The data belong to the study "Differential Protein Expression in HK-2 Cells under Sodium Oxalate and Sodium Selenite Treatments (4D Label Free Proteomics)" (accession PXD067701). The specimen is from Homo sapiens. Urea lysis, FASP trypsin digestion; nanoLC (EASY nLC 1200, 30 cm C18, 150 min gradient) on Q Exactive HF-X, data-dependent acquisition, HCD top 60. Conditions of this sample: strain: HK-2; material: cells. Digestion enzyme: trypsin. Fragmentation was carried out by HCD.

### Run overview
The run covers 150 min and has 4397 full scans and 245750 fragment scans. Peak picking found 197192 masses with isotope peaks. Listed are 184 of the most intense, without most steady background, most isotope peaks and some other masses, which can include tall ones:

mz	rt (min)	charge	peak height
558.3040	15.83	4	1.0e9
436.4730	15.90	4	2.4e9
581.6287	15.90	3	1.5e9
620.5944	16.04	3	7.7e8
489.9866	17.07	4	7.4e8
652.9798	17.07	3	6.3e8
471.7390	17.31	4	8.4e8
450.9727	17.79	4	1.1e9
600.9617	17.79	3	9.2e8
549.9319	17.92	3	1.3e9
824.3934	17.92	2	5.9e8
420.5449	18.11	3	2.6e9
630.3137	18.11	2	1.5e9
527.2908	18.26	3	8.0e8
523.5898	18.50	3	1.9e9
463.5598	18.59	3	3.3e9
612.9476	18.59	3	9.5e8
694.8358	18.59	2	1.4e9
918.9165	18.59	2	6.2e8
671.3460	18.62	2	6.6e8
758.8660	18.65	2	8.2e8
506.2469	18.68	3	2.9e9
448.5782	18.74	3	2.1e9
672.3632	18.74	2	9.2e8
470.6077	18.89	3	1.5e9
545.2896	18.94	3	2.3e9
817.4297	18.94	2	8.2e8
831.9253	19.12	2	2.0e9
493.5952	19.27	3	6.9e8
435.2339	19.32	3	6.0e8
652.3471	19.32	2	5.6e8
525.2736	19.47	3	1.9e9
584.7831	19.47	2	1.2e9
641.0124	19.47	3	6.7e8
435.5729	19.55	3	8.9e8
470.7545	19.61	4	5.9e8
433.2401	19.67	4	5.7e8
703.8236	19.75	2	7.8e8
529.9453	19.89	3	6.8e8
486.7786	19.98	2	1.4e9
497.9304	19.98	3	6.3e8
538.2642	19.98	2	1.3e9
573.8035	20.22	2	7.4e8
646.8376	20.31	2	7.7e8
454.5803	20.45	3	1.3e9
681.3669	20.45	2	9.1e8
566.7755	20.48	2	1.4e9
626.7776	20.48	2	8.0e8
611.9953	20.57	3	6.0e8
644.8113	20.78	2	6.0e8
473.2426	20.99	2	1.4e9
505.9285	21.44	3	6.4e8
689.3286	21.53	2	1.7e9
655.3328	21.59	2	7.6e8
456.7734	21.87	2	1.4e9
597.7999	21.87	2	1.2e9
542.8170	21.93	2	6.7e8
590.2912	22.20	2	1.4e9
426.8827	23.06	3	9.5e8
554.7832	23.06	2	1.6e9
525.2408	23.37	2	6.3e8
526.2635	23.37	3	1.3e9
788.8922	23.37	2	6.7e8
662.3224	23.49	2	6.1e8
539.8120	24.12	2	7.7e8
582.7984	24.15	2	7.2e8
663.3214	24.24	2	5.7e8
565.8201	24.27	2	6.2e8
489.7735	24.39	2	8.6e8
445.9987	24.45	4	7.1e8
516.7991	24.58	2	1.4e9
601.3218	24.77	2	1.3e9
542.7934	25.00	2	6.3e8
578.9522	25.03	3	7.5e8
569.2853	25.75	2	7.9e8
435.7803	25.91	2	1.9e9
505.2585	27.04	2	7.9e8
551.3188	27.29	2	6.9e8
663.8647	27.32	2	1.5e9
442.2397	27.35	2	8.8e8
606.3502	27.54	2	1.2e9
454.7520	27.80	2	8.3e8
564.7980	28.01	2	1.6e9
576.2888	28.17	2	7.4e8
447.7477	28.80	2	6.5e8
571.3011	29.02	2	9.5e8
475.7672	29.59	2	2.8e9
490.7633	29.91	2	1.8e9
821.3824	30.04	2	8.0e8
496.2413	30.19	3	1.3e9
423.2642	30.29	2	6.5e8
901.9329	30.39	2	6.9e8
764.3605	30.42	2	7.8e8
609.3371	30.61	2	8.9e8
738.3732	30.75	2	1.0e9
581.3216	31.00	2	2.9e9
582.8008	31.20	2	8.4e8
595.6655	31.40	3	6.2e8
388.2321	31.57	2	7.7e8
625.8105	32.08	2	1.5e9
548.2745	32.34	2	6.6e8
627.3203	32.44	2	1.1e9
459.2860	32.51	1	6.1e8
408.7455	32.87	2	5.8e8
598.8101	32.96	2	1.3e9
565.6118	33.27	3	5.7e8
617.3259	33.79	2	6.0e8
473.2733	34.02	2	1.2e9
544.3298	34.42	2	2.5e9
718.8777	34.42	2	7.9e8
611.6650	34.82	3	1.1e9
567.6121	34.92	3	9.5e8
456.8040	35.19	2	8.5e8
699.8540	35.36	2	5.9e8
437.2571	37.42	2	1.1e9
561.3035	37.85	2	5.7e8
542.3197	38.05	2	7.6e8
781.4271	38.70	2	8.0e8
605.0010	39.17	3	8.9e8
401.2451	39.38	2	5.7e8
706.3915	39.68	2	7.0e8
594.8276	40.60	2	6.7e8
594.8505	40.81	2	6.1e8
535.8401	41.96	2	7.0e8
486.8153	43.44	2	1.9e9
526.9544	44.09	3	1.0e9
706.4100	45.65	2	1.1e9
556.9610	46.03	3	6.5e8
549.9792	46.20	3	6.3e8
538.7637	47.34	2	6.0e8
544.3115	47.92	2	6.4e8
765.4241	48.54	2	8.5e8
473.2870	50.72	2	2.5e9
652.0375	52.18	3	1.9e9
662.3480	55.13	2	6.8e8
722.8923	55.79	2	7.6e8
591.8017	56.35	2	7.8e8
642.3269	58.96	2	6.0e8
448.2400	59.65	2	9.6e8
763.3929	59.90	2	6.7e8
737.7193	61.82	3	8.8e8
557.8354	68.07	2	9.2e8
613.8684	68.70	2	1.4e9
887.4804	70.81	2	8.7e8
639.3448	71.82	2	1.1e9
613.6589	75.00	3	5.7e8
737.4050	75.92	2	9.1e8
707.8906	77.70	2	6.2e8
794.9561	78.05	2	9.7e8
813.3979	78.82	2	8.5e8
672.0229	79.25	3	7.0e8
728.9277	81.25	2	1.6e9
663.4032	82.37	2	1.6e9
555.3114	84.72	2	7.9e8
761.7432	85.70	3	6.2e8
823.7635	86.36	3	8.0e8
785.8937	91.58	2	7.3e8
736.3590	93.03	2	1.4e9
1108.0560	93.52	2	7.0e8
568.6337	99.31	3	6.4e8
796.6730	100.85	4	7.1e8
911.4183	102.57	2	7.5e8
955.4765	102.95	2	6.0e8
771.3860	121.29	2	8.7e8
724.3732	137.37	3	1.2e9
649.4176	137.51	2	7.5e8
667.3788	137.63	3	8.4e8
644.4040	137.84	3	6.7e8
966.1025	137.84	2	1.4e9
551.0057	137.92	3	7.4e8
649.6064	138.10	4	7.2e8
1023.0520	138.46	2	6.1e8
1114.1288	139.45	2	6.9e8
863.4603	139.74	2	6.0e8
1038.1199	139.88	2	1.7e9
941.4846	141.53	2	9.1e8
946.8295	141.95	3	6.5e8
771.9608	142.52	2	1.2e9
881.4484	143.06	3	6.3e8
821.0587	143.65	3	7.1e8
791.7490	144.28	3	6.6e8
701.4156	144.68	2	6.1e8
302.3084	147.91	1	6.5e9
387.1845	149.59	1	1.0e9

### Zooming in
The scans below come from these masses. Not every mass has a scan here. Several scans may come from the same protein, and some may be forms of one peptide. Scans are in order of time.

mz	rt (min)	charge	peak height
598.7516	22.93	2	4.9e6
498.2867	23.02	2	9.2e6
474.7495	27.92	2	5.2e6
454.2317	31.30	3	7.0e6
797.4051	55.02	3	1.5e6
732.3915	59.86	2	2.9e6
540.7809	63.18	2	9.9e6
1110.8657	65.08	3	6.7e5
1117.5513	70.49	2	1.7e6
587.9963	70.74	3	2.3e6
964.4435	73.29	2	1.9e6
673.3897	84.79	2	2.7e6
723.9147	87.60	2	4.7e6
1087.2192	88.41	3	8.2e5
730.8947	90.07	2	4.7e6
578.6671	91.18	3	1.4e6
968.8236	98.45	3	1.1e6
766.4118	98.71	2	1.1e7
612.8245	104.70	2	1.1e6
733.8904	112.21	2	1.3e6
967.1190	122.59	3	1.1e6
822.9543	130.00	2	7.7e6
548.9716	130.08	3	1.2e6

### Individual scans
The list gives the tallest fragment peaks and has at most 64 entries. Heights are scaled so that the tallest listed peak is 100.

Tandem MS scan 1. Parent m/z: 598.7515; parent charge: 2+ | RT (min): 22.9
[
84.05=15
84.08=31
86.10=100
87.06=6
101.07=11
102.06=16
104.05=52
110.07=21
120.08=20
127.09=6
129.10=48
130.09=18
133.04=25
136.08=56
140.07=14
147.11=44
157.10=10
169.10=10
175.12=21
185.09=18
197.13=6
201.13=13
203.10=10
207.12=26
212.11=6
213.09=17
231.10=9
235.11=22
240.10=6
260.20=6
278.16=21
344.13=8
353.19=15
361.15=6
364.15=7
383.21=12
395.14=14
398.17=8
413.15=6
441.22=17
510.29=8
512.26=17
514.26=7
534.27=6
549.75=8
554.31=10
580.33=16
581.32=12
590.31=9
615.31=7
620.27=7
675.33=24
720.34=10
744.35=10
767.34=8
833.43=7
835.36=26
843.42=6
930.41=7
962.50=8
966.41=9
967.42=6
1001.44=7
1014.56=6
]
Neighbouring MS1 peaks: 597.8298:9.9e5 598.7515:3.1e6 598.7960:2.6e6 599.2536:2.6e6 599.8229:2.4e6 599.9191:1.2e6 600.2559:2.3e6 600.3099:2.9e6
Peak assignments: Imm-E-H2O = 84.05; Imm-K-NH3 = 84.08; a(1) = 102.06; Imm-M = 104.05; y(1)-H2O = 129.10; y(1)-NH3 = 130.09; Imm-C(cam) = 133.04; Imm-Y = 136.08; y(1) = 147.11; a(2) = 203.10; b(2)-H2O = 213.09; b(2) = 231.10; y(2) = 278.16; b(3)-H2O = 344.13; internal YAY = 398.17; y(3) = 441.22; y(4) = 512.26; y(5) = 675.33; y(6) = 835.36; y(7) = 966.41
Match: ETMC(cam)YAYMK
How sure: almost certain

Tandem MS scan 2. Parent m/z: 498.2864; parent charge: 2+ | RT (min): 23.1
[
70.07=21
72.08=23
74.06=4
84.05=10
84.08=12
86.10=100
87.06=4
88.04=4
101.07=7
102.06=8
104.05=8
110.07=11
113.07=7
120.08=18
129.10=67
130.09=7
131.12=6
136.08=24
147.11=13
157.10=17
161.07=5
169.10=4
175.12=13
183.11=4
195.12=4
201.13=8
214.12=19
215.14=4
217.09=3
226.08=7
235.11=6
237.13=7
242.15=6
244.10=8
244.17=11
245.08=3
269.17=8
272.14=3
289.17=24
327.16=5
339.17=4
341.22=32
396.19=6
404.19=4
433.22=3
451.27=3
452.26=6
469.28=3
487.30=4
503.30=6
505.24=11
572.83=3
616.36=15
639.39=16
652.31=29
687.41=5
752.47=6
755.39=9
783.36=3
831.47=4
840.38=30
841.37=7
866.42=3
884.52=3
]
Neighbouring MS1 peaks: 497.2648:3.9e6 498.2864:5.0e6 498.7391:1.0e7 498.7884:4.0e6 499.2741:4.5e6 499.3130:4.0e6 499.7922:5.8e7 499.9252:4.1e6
Peak assignments: Imm-P = 70.07; Imm-E-H2O = 84.05; Imm-K-NH3 = 84.08; Imm-L/I = 86.10; Imm-N = 87.06; Imm-Q = 101.07; a(1) = 102.06; y(1)-H2O = 129.10; y(1)-NH3 = 130.09; y(1) = 147.11; b(2)-H2O = 226.08; b(2) = 244.10; y(2) = 244.17; b(3)-H2O = 339.17; y(3) = 341.22; b(4)-H2O = 396.19; y(4)-H2O = 451.27; y(4)-NH3 = 452.26; y(4) = 469.28; y(6) = 639.39; y(7) = 752.47
Match: ENLGIQPPK
How sure: almost certain

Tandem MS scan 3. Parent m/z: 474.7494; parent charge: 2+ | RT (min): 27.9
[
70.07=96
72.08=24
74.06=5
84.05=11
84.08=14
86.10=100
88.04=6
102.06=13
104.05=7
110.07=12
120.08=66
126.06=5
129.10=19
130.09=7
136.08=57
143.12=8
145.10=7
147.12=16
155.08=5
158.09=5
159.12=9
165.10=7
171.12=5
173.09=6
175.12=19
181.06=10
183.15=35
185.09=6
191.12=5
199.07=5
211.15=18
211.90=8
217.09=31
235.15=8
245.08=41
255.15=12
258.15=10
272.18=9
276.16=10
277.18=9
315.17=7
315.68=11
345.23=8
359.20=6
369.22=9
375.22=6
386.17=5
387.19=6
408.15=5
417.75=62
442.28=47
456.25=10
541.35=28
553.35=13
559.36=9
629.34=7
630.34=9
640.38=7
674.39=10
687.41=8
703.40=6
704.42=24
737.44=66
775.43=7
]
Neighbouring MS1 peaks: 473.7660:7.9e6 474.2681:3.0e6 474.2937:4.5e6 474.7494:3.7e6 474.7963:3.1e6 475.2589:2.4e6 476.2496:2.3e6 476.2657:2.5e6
Peak assignments: Imm-P = 70.07; Imm-V = 72.08; Imm-E-H2O = 84.05; Imm-L/I = 86.10; a(1) = 88.04; Imm-E = 102.06; Imm-Y = 136.08; internal GL-CO = 143.12; y(1)-NH3 = 158.09; internal GL = 171.12; y(1) = 175.12; internal LP-CO = 183.15; internal LP = 211.15; a(2) = 217.09; b(2) = 245.08; y(2)-NH3 = 255.15; y(2) = 272.18; b(3) = 408.15; y(4) = 442.28; y(5) = 541.35; y(6) = 704.42
Match: DEYVGLPR
How sure: almost certain

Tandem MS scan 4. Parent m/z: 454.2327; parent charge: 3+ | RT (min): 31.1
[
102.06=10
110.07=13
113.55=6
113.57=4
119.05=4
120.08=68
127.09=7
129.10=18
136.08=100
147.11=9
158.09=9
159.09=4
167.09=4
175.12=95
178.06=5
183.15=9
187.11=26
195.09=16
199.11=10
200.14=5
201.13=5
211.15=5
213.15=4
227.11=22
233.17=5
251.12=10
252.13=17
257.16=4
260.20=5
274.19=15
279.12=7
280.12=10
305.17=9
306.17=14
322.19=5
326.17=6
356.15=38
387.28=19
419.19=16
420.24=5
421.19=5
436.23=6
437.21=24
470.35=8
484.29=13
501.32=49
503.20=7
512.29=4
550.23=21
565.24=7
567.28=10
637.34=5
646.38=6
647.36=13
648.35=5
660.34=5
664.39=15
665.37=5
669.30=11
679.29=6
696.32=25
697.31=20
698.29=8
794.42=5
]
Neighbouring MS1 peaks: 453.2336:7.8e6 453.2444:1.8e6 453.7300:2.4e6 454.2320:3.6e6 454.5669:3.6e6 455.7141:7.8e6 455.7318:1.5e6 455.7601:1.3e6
Peak assignments: Imm-E = 102.06; Imm-H = 110.07; Imm-F = 120.08; Imm-Y = 136.08; y(1)-NH3 = 158.09; a(2) = 167.09; y(1) = 175.12; b(2) = 195.09; internal PE-CO = 199.11; internal PE = 227.11; y(2)-NH3 = 257.16; y(2) = 274.19; internal PEE = 356.15; y(3) = 387.28; b(4) = 421.19; y(4)-NH3 = 484.29; y(4) = 501.32; b(5) = 550.23; y(5)-NH3 = 647.36; y(5) = 664.39; b(6)-H2O = 679.29; b(6) = 697.31
Match: GHPEEFYNLVR
How sure: almost certain

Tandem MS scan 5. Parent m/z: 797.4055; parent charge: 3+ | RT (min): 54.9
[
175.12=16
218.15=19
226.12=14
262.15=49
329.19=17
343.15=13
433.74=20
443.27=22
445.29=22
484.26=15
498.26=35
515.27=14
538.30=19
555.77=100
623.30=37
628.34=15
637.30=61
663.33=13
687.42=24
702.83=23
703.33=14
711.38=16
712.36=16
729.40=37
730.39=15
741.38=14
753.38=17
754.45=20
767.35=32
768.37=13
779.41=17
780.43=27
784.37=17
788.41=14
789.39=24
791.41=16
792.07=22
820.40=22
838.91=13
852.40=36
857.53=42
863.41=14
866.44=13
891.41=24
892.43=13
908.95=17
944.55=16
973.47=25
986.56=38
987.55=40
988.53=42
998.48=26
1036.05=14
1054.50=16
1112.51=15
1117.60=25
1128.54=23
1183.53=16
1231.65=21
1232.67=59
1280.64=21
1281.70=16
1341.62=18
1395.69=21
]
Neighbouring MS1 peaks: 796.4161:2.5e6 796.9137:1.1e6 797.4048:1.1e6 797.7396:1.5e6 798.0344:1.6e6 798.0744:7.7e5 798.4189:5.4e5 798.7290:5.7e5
Peak assignments: y(2) = 218.15; y(3)-NH3 = 329.19; b(8) 2+ = 433.74; y(4) = 445.29; b(9) 2+ = 498.26; b(5) = 515.27; b(10) 2+ = 555.77; b(6) = 628.34; b(11) 2+ = 637.30; y(6) = 687.42; b(12) 2+ = 702.83; b(7)-H2O = 711.38; b(7)-NH3 = 712.36; b(7) = 729.40; b(13) 2+ = 767.35; p-H2O 3+ = 791.41; b(15) 2+ = 852.40; y(8) = 857.53; b(8) = 866.44; b(16) 2+ = 908.95; b(17) 2+ = 973.47; y(9) = 986.56; y(9) M+1 = 987.55; y(10) = 1117.60; y(11) = 1280.64; y(12) = 1395.69
Match: RGATELTHEDYMEGILEVQAK
How sure: almost certain

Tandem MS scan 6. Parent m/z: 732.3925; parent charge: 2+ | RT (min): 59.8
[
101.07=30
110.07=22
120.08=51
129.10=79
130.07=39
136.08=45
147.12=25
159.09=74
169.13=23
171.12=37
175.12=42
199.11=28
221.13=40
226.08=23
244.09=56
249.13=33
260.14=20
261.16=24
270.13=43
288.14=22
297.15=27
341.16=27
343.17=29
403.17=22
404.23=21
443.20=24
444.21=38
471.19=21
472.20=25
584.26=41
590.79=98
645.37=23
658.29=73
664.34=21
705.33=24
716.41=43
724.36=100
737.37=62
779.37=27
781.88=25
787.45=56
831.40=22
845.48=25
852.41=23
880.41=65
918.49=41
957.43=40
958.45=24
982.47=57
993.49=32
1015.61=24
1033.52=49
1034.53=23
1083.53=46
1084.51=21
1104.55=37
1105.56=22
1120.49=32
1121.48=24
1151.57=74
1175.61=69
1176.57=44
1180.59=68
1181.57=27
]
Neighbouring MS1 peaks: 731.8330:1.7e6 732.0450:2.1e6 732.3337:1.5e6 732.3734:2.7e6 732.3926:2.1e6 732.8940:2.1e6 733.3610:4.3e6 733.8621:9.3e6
Peak assignments: y(1)-H2O = 129.10; Imm-Y = 136.08; y(1) = 147.12; b(2) = 171.12; y(11) 2+ = 590.79; y(6) = 737.37; y(9) = 982.47; y(10) = 1083.53; y(11) = 1180.59
Match: LGLPTGSTPLGC(cam)YK
How sure: highly likely

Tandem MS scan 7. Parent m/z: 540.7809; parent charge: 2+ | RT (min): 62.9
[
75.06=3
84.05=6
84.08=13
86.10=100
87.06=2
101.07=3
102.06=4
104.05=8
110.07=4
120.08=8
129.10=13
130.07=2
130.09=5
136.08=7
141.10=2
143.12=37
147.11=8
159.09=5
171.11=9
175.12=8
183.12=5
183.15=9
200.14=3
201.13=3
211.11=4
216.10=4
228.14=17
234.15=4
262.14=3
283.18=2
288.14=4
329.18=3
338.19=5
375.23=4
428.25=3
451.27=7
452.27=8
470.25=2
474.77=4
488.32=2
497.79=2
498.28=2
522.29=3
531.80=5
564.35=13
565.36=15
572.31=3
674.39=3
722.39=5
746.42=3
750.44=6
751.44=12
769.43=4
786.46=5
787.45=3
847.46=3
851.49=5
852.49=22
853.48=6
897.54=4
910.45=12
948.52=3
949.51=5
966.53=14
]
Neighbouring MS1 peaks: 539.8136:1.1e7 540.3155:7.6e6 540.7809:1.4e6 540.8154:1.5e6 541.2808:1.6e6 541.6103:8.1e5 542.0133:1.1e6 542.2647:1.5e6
Peak assignments: Imm-E-H2O = 84.05; Imm-K-NH3 = 84.08; Imm-L/I = 86.10; Imm-E = 102.06; Imm-M = 104.05; Imm-F = 120.08; y(1)-H2O = 129.10; y(1)-NH3 = 130.09; a(2) = 143.12; y(1) = 147.11; b(2) = 171.11; a(3) = 200.14; b(3) = 228.14; y(2) = 262.14; y(4) = 522.29; y(6) = 722.39; y(8) = 910.45
Match: GIGMAEFLDK
How sure: more likely than not

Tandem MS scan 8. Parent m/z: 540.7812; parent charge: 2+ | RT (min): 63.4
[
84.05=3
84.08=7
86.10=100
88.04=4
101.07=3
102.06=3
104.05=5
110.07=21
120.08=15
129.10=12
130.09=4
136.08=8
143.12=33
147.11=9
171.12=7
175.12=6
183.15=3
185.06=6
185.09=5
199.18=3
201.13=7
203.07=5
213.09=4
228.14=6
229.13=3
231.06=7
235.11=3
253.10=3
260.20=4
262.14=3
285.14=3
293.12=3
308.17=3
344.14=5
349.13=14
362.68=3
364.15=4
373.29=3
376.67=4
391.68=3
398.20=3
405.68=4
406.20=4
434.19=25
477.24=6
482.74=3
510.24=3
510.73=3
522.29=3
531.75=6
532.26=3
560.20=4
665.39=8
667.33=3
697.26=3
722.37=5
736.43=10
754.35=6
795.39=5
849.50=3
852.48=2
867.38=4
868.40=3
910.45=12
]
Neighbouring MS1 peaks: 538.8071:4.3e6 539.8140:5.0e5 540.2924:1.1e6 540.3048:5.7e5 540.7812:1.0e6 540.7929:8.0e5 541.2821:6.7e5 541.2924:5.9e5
Peak assignments: Imm-E-H2O = 84.05; Imm-K-NH3 = 84.08; Imm-L/I = 86.10; Imm-D = 88.04; Imm-E = 102.06; Imm-M = 104.05; Imm-F = 120.08; y(1)-H2O = 129.10; y(1)-NH3 = 130.09; a(2) = 143.12; y(1) = 147.11; b(2) = 171.12; b(3) = 228.14; y(2) = 262.14; y(4) = 522.29; p-NH3 2+ = 532.26; y(6) = 722.37; y(8) = 910.45
Match: GIGMAEFLDK
How sure: more likely than not

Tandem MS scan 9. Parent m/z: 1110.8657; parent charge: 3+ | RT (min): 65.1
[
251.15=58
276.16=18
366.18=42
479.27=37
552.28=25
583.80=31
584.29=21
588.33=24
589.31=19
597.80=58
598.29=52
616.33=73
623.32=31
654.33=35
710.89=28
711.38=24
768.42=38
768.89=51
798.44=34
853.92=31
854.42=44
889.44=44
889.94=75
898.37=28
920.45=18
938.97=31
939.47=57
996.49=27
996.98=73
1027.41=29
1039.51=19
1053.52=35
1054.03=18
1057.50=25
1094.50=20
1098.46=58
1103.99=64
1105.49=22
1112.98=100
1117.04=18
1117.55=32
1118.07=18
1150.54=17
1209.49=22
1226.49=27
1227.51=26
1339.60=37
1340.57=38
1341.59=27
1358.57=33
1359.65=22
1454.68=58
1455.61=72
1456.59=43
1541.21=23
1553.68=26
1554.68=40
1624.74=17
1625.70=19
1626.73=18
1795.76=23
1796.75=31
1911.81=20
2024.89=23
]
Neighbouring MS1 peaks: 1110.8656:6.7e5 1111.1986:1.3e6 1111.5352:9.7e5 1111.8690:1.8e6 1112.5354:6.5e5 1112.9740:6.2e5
Peak assignments: b(2) = 251.15; y(2) = 276.16; b(3) = 366.18; b(4) = 479.27; y(4) = 552.28; a(5) = 588.33; b(10) 2+ = 597.80; b(5) = 616.33; y(5) = 623.32; b(11) 2+ = 654.33; b(12) 2+ = 710.89; b(15) 2+ = 853.92; b(15) 2+ M+1 = 854.42; b(16) 2+ = 889.44; b(16) 2+ M+1 = 889.94; y(7) = 898.37; b(17) 2+ = 938.97; b(17) 2+ M+1 = 939.47; b(18) 2+ = 996.49; y(8) = 1027.41; b(9)-H2O = 1039.51; b(9) = 1057.50; y(9) = 1098.46; b(20) 2+ = 1117.04; b(20) 2+ M+1 = 1117.55; y(10)-NH3 = 1209.49; y(10) = 1226.49; y(11) = 1339.60; b(26)-H2O 2+ = 1454.68; y(13) = 1553.68; y(13) M+1 = 1554.68; y(14) = 1624.74; y(16) = 1795.76; y(16) M+1 = 1796.75
Match: HIDIHPENTHILDGNAVDLQAEC(cam)DAFEEK
How sure: almost certain

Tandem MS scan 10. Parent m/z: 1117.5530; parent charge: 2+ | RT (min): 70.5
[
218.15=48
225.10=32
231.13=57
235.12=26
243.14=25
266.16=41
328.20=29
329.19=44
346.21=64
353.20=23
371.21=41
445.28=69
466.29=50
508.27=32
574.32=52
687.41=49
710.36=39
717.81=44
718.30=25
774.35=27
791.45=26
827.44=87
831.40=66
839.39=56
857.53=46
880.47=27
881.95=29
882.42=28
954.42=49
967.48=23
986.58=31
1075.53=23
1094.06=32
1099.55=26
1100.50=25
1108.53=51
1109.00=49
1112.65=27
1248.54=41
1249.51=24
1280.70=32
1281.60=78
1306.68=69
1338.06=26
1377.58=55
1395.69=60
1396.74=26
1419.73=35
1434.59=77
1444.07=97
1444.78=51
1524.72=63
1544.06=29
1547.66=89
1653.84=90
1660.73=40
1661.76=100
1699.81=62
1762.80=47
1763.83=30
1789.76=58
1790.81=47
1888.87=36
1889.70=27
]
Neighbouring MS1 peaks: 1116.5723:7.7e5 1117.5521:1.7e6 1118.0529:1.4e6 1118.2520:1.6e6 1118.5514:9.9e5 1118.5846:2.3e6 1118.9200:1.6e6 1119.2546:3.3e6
Against scan 5, this peptide measures about 156.10 Da lighter. Recurring here: scan 5's y(2), y(4), y(6), y(8) and y(12). Shifted by that mass, divided by the ion's charge: scan 5's b(15) 2+ to 774.35 (b(14) 2+ here).
Peak assignments: y(2) = 218.15; internal EL = 243.14; y(3)-H2O = 328.20; y(3)-NH3 = 329.19; y(3) = 346.21; y(4) = 445.28; y(5) = 574.32; y(6) = 687.41; b(7) = 710.36; b(13) 2+ = 717.81; b(14) 2+ = 774.35; y(14) 2+ = 831.40; b(8) = 839.39; y(8) = 857.53; b(9) = 954.42; p-H2O 2+ = 1108.53; p-NH3 2+ = 1109.00; b(11) = 1248.54; b(12) = 1377.58; y(12) = 1395.69; b(13) = 1434.59; y(13) = 1524.72; b(14) = 1547.66; b(15) = 1660.73; y(14) = 1661.76; y(15) = 1762.80; b(17) = 1888.87
Match: GATELTHEDYMEGILEVQAK
How sure: almost certain

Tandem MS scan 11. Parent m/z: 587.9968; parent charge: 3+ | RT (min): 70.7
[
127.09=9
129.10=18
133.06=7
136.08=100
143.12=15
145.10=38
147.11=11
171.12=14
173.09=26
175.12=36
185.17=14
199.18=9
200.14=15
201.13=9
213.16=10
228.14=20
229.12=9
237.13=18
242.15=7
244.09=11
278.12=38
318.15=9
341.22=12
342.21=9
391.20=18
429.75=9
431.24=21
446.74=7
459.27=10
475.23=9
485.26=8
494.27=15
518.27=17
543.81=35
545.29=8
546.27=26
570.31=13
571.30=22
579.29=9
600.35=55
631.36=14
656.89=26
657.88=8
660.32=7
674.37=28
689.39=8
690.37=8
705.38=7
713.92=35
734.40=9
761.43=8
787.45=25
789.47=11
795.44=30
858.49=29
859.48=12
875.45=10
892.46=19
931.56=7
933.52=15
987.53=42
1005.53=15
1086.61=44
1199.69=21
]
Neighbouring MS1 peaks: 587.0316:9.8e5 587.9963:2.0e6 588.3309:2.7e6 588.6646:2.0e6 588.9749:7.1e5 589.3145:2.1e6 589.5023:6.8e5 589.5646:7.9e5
Peak assignments: y(1)-H2O = 129.10; y(1) = 147.11; y(7) 2+ = 429.75; y(8)-H2O 2+ = 485.26; y(8) 2+ = 494.27; b(4) = 518.27; b(5) = 674.37; y(7) = 858.49; y(8) = 987.53
Match: M(ox)RITRTENEIELLK
How sure: highly likely

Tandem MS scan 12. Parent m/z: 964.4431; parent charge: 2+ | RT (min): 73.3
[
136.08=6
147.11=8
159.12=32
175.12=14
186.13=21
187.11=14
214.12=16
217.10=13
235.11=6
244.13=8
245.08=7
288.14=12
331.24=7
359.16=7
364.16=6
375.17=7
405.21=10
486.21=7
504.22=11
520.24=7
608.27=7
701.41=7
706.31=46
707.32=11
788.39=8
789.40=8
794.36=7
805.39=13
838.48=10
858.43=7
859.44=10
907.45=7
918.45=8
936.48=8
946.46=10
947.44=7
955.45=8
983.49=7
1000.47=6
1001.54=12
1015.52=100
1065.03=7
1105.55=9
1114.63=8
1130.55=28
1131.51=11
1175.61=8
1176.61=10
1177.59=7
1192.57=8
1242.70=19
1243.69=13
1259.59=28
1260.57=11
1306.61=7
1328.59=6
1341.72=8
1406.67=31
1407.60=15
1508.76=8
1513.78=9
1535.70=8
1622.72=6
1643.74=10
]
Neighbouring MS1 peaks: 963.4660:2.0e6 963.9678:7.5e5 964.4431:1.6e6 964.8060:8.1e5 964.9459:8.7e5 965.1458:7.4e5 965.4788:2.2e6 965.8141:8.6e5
Peak assignments: y(1) = 175.12; b(2)-H2O = 217.10; b(2) = 235.11; internal ED = 245.08; b(3)-H2O = 288.14; internal SEF = 364.16; b(4)-H2O = 375.17; y(3) = 405.21; b(5)-H2O = 504.22; y(4) = 520.24; y(6) = 706.31; y(7) = 805.39; y(8) = 918.45; p-H2O 2+ = 955.45; y(9) = 1015.52; y(10) = 1130.55; y(11) = 1259.59; y(12) = 1406.67; y(13) = 1535.70; y(14) = 1622.72
Match: FSASEFEDPLVGEDTER
How sure: almost certain

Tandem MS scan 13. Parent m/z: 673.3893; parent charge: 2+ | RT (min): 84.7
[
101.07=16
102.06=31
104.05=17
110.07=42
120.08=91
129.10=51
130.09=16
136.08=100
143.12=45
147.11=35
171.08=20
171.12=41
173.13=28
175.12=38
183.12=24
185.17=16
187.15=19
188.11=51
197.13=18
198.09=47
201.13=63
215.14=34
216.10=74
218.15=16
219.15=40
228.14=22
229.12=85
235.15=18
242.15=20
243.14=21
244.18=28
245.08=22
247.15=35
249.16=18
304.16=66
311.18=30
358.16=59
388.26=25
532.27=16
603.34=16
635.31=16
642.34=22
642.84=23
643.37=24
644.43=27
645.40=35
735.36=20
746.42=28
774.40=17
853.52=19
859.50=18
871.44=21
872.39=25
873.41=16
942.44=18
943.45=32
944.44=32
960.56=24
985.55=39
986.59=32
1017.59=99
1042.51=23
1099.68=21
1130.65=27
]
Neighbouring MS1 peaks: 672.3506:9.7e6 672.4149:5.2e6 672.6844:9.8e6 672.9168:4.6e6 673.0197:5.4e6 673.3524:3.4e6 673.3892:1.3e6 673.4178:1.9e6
Peak assignments: Imm-M = 104.05; y(1)-H2O = 129.10; y(1)-NH3 = 130.09; y(1) = 147.11; a(2) = 188.11; b(2)-H2O = 198.09; y(2)-NH3 = 201.13; b(2) = 216.10; y(2) = 218.15; internal GLA = 242.15; b(3)-H2O = 311.18; y(4) = 388.26; y(7) = 746.42; y(8) = 859.50; y(9) = 960.56; y(10) = 1017.59; y(11) = 1130.65
Match: NTIGTLNMLGLAK
How sure: almost certain

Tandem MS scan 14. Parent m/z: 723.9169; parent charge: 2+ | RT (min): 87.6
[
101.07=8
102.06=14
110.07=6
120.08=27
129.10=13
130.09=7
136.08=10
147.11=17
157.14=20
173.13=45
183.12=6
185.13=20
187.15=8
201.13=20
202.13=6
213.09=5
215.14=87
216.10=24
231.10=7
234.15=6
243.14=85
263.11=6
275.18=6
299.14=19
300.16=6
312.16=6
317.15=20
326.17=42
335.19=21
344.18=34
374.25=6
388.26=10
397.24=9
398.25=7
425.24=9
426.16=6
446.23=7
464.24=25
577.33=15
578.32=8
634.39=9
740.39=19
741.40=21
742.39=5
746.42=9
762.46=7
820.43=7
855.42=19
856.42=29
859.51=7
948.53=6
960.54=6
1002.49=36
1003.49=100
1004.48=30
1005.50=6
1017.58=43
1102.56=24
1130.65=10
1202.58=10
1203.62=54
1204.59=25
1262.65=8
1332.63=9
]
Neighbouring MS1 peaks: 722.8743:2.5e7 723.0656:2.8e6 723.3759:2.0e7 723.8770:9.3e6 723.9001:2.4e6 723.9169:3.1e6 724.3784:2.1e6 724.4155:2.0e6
Relative to scan 13, this peptide measures about 101.06 Da heavier. The peaks in common include that scan's y(1), y(4), y(7), y(8), y(9), y(10) and y(11). Shifted by that mass: that scan's b(2) to 317.15 (b(3) here).
Peak assignments: y(1)-H2O = 129.10; y(1)-NH3 = 130.09; y(1) = 147.11; y(2)-NH3 = 201.13; b(2) = 216.10; b(3)-H2O = 299.14; b(3) = 317.15; y(4) = 388.26; y(7) = 746.42; y(8) = 859.51; y(9) = 960.54; y(10) = 1017.58; y(11) = 1130.65
Match: TNTIGTLNMLGLAK
How sure: almost certain

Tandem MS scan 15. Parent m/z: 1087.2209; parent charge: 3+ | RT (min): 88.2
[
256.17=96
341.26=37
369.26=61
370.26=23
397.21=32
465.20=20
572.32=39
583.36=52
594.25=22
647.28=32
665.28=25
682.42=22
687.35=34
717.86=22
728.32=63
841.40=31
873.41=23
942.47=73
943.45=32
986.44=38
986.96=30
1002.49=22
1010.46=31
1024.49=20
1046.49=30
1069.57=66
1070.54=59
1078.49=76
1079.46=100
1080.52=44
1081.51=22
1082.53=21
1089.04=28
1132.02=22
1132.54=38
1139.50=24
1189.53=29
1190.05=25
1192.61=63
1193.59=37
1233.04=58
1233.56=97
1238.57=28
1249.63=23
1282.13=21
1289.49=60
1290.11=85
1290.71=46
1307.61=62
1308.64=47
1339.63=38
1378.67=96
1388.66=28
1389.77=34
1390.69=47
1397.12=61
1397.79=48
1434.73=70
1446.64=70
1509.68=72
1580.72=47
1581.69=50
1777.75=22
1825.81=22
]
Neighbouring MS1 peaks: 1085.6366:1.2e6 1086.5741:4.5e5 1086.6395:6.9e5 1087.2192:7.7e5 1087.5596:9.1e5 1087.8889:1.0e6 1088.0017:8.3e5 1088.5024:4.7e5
Peak assignments: b(3) = 256.17; a(4) = 341.26; b(4) = 369.26; y(5) = 572.32; b(6) = 583.36; b(7) = 682.42; y(6) = 687.35; y(13) 2+ = 717.86; y(8) = 873.41; y(18) 2+ = 1002.49; y(9) = 1010.46; y(20) 2+ = 1081.51; y(21) 2+ = 1132.02; y(10) = 1139.50; y(22) 2+ = 1189.53; y(23) 2+ = 1233.04; y(11) = 1238.57; y(13) = 1434.73
Match: VGVIVDVLSDTASNHNGFPVVEHADDTQPAR
How sure: almost certain
Probably mixed in: TTFDEAMADLHTLSEDSYK (2+, m/z 1087.50): y(3) = 397.21; b(4) = 465.20; b(5) = 594.25; b(6) = 665.28; y(6) = 728.32; y(7) = 841.40; y(11) = 1307.61

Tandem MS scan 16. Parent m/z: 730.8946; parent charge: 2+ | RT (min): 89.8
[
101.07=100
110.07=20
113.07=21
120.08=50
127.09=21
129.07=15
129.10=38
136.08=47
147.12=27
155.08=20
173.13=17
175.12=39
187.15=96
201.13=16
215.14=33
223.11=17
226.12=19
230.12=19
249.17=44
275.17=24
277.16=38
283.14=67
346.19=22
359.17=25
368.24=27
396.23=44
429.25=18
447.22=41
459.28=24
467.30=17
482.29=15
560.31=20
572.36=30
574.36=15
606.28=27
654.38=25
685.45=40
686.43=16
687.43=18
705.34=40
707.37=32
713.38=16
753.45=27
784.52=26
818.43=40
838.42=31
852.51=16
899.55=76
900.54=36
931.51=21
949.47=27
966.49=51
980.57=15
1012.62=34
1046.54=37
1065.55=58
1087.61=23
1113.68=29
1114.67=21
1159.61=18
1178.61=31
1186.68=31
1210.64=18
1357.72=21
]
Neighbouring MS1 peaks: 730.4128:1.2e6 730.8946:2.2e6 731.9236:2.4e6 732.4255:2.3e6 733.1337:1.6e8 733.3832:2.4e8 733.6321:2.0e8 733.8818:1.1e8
Peak assignments: Imm-Q = 101.07; Imm-F = 120.08; a(2) = 127.09; y(1)-H2O = 129.10; y(1) = 147.12; b(2) = 155.08; y(2)-NH3 = 201.13; y(3) = 275.17; b(3) = 283.14; a(4) = 368.24; b(4) = 396.23; y(5) = 447.22; y(6) = 560.31; y(8) = 838.42; y(10) = 1065.55
Match: GPQLVQMFIGDGAK
How sure: almost certain

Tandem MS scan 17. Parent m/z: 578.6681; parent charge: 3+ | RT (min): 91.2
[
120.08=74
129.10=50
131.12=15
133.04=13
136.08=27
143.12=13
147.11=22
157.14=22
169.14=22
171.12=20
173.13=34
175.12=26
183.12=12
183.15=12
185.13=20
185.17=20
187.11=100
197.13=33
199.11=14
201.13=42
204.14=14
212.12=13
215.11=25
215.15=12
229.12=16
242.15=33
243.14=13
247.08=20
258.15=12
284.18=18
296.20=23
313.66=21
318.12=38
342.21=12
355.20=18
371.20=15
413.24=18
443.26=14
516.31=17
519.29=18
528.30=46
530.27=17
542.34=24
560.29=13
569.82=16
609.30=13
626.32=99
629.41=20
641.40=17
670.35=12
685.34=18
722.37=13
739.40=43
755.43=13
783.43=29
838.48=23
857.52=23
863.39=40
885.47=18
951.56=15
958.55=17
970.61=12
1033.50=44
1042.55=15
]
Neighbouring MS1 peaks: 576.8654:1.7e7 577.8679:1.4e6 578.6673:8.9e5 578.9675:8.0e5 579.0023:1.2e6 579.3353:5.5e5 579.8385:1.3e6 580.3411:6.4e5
Peak assignments: y(1)-H2O = 129.10; y(1) = 147.11; b(2) = 242.15; y(2) = 284.18; y(5) 2+ = 313.66; internal ELV = 342.21; b(3) = 371.20; y(5) = 626.32; y(6)-NH3 = 722.37; y(6) = 739.40; b(7) = 783.43; y(7) = 838.48; y(8) = 951.56
Match: IQELVEAIVLPMNHK
How sure: almost certain

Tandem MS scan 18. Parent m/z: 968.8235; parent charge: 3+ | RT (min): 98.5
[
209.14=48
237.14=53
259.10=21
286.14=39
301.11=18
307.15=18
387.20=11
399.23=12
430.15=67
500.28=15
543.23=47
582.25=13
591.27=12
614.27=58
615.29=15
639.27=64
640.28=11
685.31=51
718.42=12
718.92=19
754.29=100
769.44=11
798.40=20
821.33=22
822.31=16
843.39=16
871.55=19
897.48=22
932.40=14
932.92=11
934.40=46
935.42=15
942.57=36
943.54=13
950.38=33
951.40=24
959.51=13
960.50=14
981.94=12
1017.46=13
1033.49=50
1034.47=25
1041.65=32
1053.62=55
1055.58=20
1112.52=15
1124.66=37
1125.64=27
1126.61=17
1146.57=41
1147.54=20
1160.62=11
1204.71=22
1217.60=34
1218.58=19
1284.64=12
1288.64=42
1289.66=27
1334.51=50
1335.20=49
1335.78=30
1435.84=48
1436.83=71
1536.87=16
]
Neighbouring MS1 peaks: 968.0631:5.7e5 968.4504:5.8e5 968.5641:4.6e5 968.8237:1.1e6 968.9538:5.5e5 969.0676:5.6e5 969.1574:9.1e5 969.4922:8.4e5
Peak assignments: a(2) = 209.14; b(2) = 237.14; y(9) = 871.55; b(14) 2+ = 932.40; y(10) = 942.57; b(15) 2+ = 981.94; b(16) 2+ = 1017.46; y(11) = 1041.65; y(12) = 1204.71
Match: HVTSEQEWDKYC(cam)HYVAGLVGIGLSR
How sure: about even

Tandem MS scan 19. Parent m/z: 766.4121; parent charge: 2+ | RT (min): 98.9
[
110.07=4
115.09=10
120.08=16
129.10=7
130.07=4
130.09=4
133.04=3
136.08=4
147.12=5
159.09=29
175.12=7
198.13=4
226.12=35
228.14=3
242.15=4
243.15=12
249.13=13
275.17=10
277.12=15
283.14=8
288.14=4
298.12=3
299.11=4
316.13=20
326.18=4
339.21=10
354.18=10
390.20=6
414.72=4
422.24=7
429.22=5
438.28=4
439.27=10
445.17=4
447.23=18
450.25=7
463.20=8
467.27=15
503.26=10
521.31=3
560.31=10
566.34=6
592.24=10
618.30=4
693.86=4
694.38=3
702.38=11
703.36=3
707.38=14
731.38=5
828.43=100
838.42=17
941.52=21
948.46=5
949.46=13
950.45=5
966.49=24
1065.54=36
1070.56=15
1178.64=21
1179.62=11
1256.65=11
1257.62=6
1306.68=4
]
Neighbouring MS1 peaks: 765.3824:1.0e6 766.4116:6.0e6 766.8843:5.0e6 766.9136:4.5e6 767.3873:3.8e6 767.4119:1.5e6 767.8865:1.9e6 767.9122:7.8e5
Compared with scan 16, the neutral mass is about 71.04 Da heavier. The peaks in common include scan 16's y(1), y(3), y(5), y(6), y(8) and y(10). Shifted by that mass: scan 16's b(2) to 226.12 (b(3) here), b(3) to 354.18 (b(4) here), b(4) to 467.27 (b(5) here).
Peak assignments: Imm-F = 120.08; y(1)-H2O = 129.10; y(1)-NH3 = 130.09; y(1) = 147.12; a(3) = 198.13; b(3) = 226.12; internal VQ = 228.14; internal QL = 242.15; y(3) = 275.17; internal GPQ = 283.14; a(4) = 326.18; b(4) = 354.18; y(4) = 390.20; y(5)-H2O = 429.22; internal PQLV = 438.28; y(5) = 447.23; b(5)-NH3 = 450.25; b(5) = 467.27; y(6) = 560.31; b(6) = 566.34; y(13)-NH3 2+ = 693.86; y(13) 2+ = 702.38; y(7) = 707.38; y(8) = 838.42; y(9)-H2O = 948.46; y(9)-NH3 = 949.46; y(9) = 966.49; y(10) = 1065.54; y(11) = 1178.64; b(12) = 1257.62; y(12) = 1306.68
Match: AGPQLVQMFIGDGAK
How sure: almost certain

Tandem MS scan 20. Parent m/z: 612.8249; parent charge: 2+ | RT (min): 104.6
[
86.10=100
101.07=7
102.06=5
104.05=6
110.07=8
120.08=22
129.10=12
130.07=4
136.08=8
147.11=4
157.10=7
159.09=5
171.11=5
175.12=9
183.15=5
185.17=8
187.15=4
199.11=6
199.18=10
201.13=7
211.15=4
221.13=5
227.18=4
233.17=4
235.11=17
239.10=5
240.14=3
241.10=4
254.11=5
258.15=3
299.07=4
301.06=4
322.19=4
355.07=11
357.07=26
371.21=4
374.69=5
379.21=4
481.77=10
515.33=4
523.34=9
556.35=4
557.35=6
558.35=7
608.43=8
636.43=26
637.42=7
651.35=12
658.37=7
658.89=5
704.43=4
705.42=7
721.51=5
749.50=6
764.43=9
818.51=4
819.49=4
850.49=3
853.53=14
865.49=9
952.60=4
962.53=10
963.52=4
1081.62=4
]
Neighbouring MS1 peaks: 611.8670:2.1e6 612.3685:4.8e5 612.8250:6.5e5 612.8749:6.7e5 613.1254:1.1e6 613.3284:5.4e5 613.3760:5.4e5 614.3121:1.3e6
Peak assignments: Imm-L/I = 86.10; Imm-E = 102.06; Imm-F = 120.08; y(1) = 175.12; y(2) = 322.19; y(8) 2+ = 481.77; y(5) = 651.35; y(6) = 764.43; y(7) = 865.49; y(8) = 962.53
Match: DFPTISLEFR
How sure: highly likely

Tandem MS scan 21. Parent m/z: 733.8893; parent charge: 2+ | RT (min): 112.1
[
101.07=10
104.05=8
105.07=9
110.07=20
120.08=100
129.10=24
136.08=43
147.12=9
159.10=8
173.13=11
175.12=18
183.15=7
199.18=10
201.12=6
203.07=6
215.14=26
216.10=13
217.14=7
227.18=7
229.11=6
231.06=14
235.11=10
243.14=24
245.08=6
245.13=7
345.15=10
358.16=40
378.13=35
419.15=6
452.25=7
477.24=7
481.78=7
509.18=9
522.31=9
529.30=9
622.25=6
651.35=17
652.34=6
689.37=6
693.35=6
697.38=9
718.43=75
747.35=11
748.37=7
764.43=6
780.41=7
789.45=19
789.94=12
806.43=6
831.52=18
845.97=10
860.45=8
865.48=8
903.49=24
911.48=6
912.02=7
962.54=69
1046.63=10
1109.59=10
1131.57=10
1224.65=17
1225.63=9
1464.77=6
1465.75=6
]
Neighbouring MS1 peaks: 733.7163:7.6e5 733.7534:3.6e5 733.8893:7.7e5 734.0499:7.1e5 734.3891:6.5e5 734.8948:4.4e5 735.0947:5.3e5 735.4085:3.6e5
Relative to scan 20, this peptide measures about 242.13 Da heavier. The peaks in common include that scan's y(1), y(5), y(6), y(7), y(8) and y(8) 2+.
Peak assignments: Imm-F = 120.08; y(1) = 175.12; a(2) = 215.14; b(2) = 243.14; b(3) = 358.16; internal SLEF = 477.24; y(8) 2+ = 481.78; y(5) = 651.35; y(6) = 764.43; y(7) = 865.48; y(8) = 962.54; y(9) = 1109.59; y(10) = 1224.65
Match: LEDFPTISLEFR
How sure: almost certain

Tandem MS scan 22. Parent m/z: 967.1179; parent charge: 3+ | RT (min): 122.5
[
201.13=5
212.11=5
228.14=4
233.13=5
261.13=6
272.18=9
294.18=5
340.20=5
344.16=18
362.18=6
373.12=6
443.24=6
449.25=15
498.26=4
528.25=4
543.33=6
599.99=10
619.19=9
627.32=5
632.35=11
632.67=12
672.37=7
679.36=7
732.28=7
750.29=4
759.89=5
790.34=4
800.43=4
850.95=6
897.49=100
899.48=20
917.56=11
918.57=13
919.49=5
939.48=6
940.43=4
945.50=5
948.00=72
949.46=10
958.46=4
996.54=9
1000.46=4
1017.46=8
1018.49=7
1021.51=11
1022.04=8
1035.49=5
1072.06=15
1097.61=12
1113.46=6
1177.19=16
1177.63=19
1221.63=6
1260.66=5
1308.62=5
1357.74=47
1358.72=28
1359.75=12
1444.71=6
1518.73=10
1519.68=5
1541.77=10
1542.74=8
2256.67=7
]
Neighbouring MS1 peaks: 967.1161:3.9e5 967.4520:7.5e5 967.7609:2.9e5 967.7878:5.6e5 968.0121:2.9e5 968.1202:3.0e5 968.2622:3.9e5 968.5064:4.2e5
Peak assignments: y(4)-NH3 2+ = 228.14; y(2) = 272.18; internal PYT-H2O = 344.16; internal PYT = 362.18; b(3)-H2O = 373.12; y(8) 2+ = 449.25; y(5) = 543.33; b(5)-H2O = 619.19; y(6) = 672.37; y(12) 2+ = 679.36; b(6)-H2O = 732.28; b(6) = 750.29; y(7) = 800.43; y(8) = 897.49; y(17)-H2O 2+ = 958.46; y(9) = 996.54; y(10) = 1097.61; y(11) = 1260.66; y(12) = 1357.74; y(14) = 1541.77
Match: EC(cam)TMDLSEFMNPSPYTVPQEASLPR
How sure: highly likely

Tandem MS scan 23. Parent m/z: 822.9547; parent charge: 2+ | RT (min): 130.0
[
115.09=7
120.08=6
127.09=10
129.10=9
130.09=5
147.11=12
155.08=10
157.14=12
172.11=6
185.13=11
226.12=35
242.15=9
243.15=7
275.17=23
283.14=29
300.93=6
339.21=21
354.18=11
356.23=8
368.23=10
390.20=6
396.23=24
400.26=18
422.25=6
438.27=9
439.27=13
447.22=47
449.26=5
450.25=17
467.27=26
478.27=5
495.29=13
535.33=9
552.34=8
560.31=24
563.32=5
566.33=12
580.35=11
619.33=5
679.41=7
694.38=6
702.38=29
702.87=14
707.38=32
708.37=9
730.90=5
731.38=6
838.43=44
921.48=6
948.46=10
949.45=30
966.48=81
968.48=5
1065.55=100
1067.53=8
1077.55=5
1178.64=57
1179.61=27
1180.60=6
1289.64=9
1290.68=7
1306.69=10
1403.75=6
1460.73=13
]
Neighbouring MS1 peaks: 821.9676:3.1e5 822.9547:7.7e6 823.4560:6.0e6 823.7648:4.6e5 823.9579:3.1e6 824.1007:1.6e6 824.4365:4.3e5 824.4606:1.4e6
Relative to scan 19, the neutral mass is about 113.09 Da heavier. The peaks in common include scan 19's y(6), y(7), y(8), y(9), y(10), y(11), y(12) and y(13) 2+. Moved by the same mass: scan 19's b(3) to 339.21 (b(4) here), b(4) to 467.27 (b(5) here), b(5) to 580.35 (b(6) here).
Peak assignments: Imm-F = 120.08; internal GP-CO = 127.09; y(1)-H2O = 129.10; y(1)-NH3 = 130.09; y(1) = 147.11; internal GP = 155.08; a(2) = 157.14; b(2) = 185.13; internal PQ = 226.12; b(3) = 242.15; y(3) = 275.17; internal GPQ = 283.14; b(4) = 339.21; internal AGPQ = 354.18; y(4) = 390.20; internal GPQL = 396.23; a(5) = 439.27; y(5) = 447.22; b(5)-H2O = 449.26; b(5)-NH3 = 450.25; b(5) = 467.27; y(6) = 560.31; b(6)-NH3 = 563.32; b(6) = 580.35; y(13) 2+ = 702.38; y(7) = 707.38; y(14) 2+ = 730.90; y(8) = 838.43; y(9)-H2O = 948.46; y(9)-NH3 = 949.45; y(9) = 966.48; y(10) = 1065.55; y(11) = 1178.64; y(12) = 1306.69; y(13) = 1403.75
Match: LAGPQLVQMFIGDGAK
How sure: almost certain

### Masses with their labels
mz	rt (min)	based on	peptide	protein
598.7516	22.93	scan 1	ETMC(cam)YAYMK	UXS1
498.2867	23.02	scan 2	ENLGIQPPK	PSMC3
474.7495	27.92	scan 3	DEYVGLPR	GNPDA1 (or a close relative)
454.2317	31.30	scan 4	GHPEEFYNLVR	FDFT1
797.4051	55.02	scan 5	RGATELTHEDYMEGILEVQAK	PSMC3
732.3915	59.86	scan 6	LGLPTGSTPLGC(cam)YK	GNPDA1 (or a close relative)
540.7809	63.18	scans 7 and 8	GIGMAEFLDK (uncertain)	FDFT1, if the peptide is right
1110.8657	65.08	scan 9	HIDIHPENTHILDGNAVDLQAEC(cam)DAFEEK	GNPDA1
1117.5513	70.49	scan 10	GATELTHEDYMEGILEVQAK	PSMC3
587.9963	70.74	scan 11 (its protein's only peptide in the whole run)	M(ox)RITRTENEIELLK	CCDC175 (rests on one peptide)
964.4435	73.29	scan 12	FSASEFEDPLVGEDTER	FDFT1
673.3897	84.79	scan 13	NTIGTLNMLGLAK	UXS1
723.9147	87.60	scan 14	TNTIGTLNMLGLAK	UXS1
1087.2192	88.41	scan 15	VGVIVDVLSDTASNHNGFPVVEHADDTQPAR	CLCN7
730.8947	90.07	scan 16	GPQLVQMFIGDGAK	PSMC3
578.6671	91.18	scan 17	IQELVEAIVLPMNHK	PSMC3
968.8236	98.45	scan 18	HVTSEQEWDKYC(cam)HYVAGLVGIGLSR (uncertain)	FDFT1, if the peptide is right
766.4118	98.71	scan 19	AGPQLVQMFIGDGAK	PSMC3
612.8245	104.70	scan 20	DFPTISLEFR	FDFT1
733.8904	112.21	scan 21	LEDFPTISLEFR	FDFT1
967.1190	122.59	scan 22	EC(cam)TMDLSEFMNPSPYTVPQEASLPR	CLCN7
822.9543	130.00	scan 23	LAGPQLVQMFIGDGAK	PSMC3
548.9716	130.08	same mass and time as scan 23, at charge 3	LAGPQLVQMFIGDGAK	PSMC3

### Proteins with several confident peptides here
- Scans 1, 13 and 14: 3 peptides of UDP-glucuronic acid decarboxylase 1 (UXS1, Q8NBZ7). These scans cover residues 178-191 and 239-247 of its 420 residues.
- Scans 2, 5, 10, 16, 17, 19 and 23: 7 peptides of 26S proteasome regulatory subunit 6A (PSMC3, P17980). These scans cover residues 195-209, 213-221, 251-266 and 410-430 of its 439 residues.
- Scans 3, 6 and 9: 3 peptides of Glucosamine-6-phosphate deaminase 1 (GNPDA1, P46926). These scans cover residues 37-50, 72-79 and 96-124 of its 289 residues. 2 of the peptides could also come from a close relative.
- Scans 4, 12, 20 and 21: 4 peptides of Squalene synthase (FDFT1, P37268). These scans cover residues 8-18, 122-133 and 187-203 of its 417 residues. Scans 7, 8 and 18 may belong here too.
- Scans 15 and 22: 2 peptides of H(+)/Cl(-) exchange transporter 7 (CLCN7, P51798). These scans cover residues 644-674 and 732-756 of its 805 residues.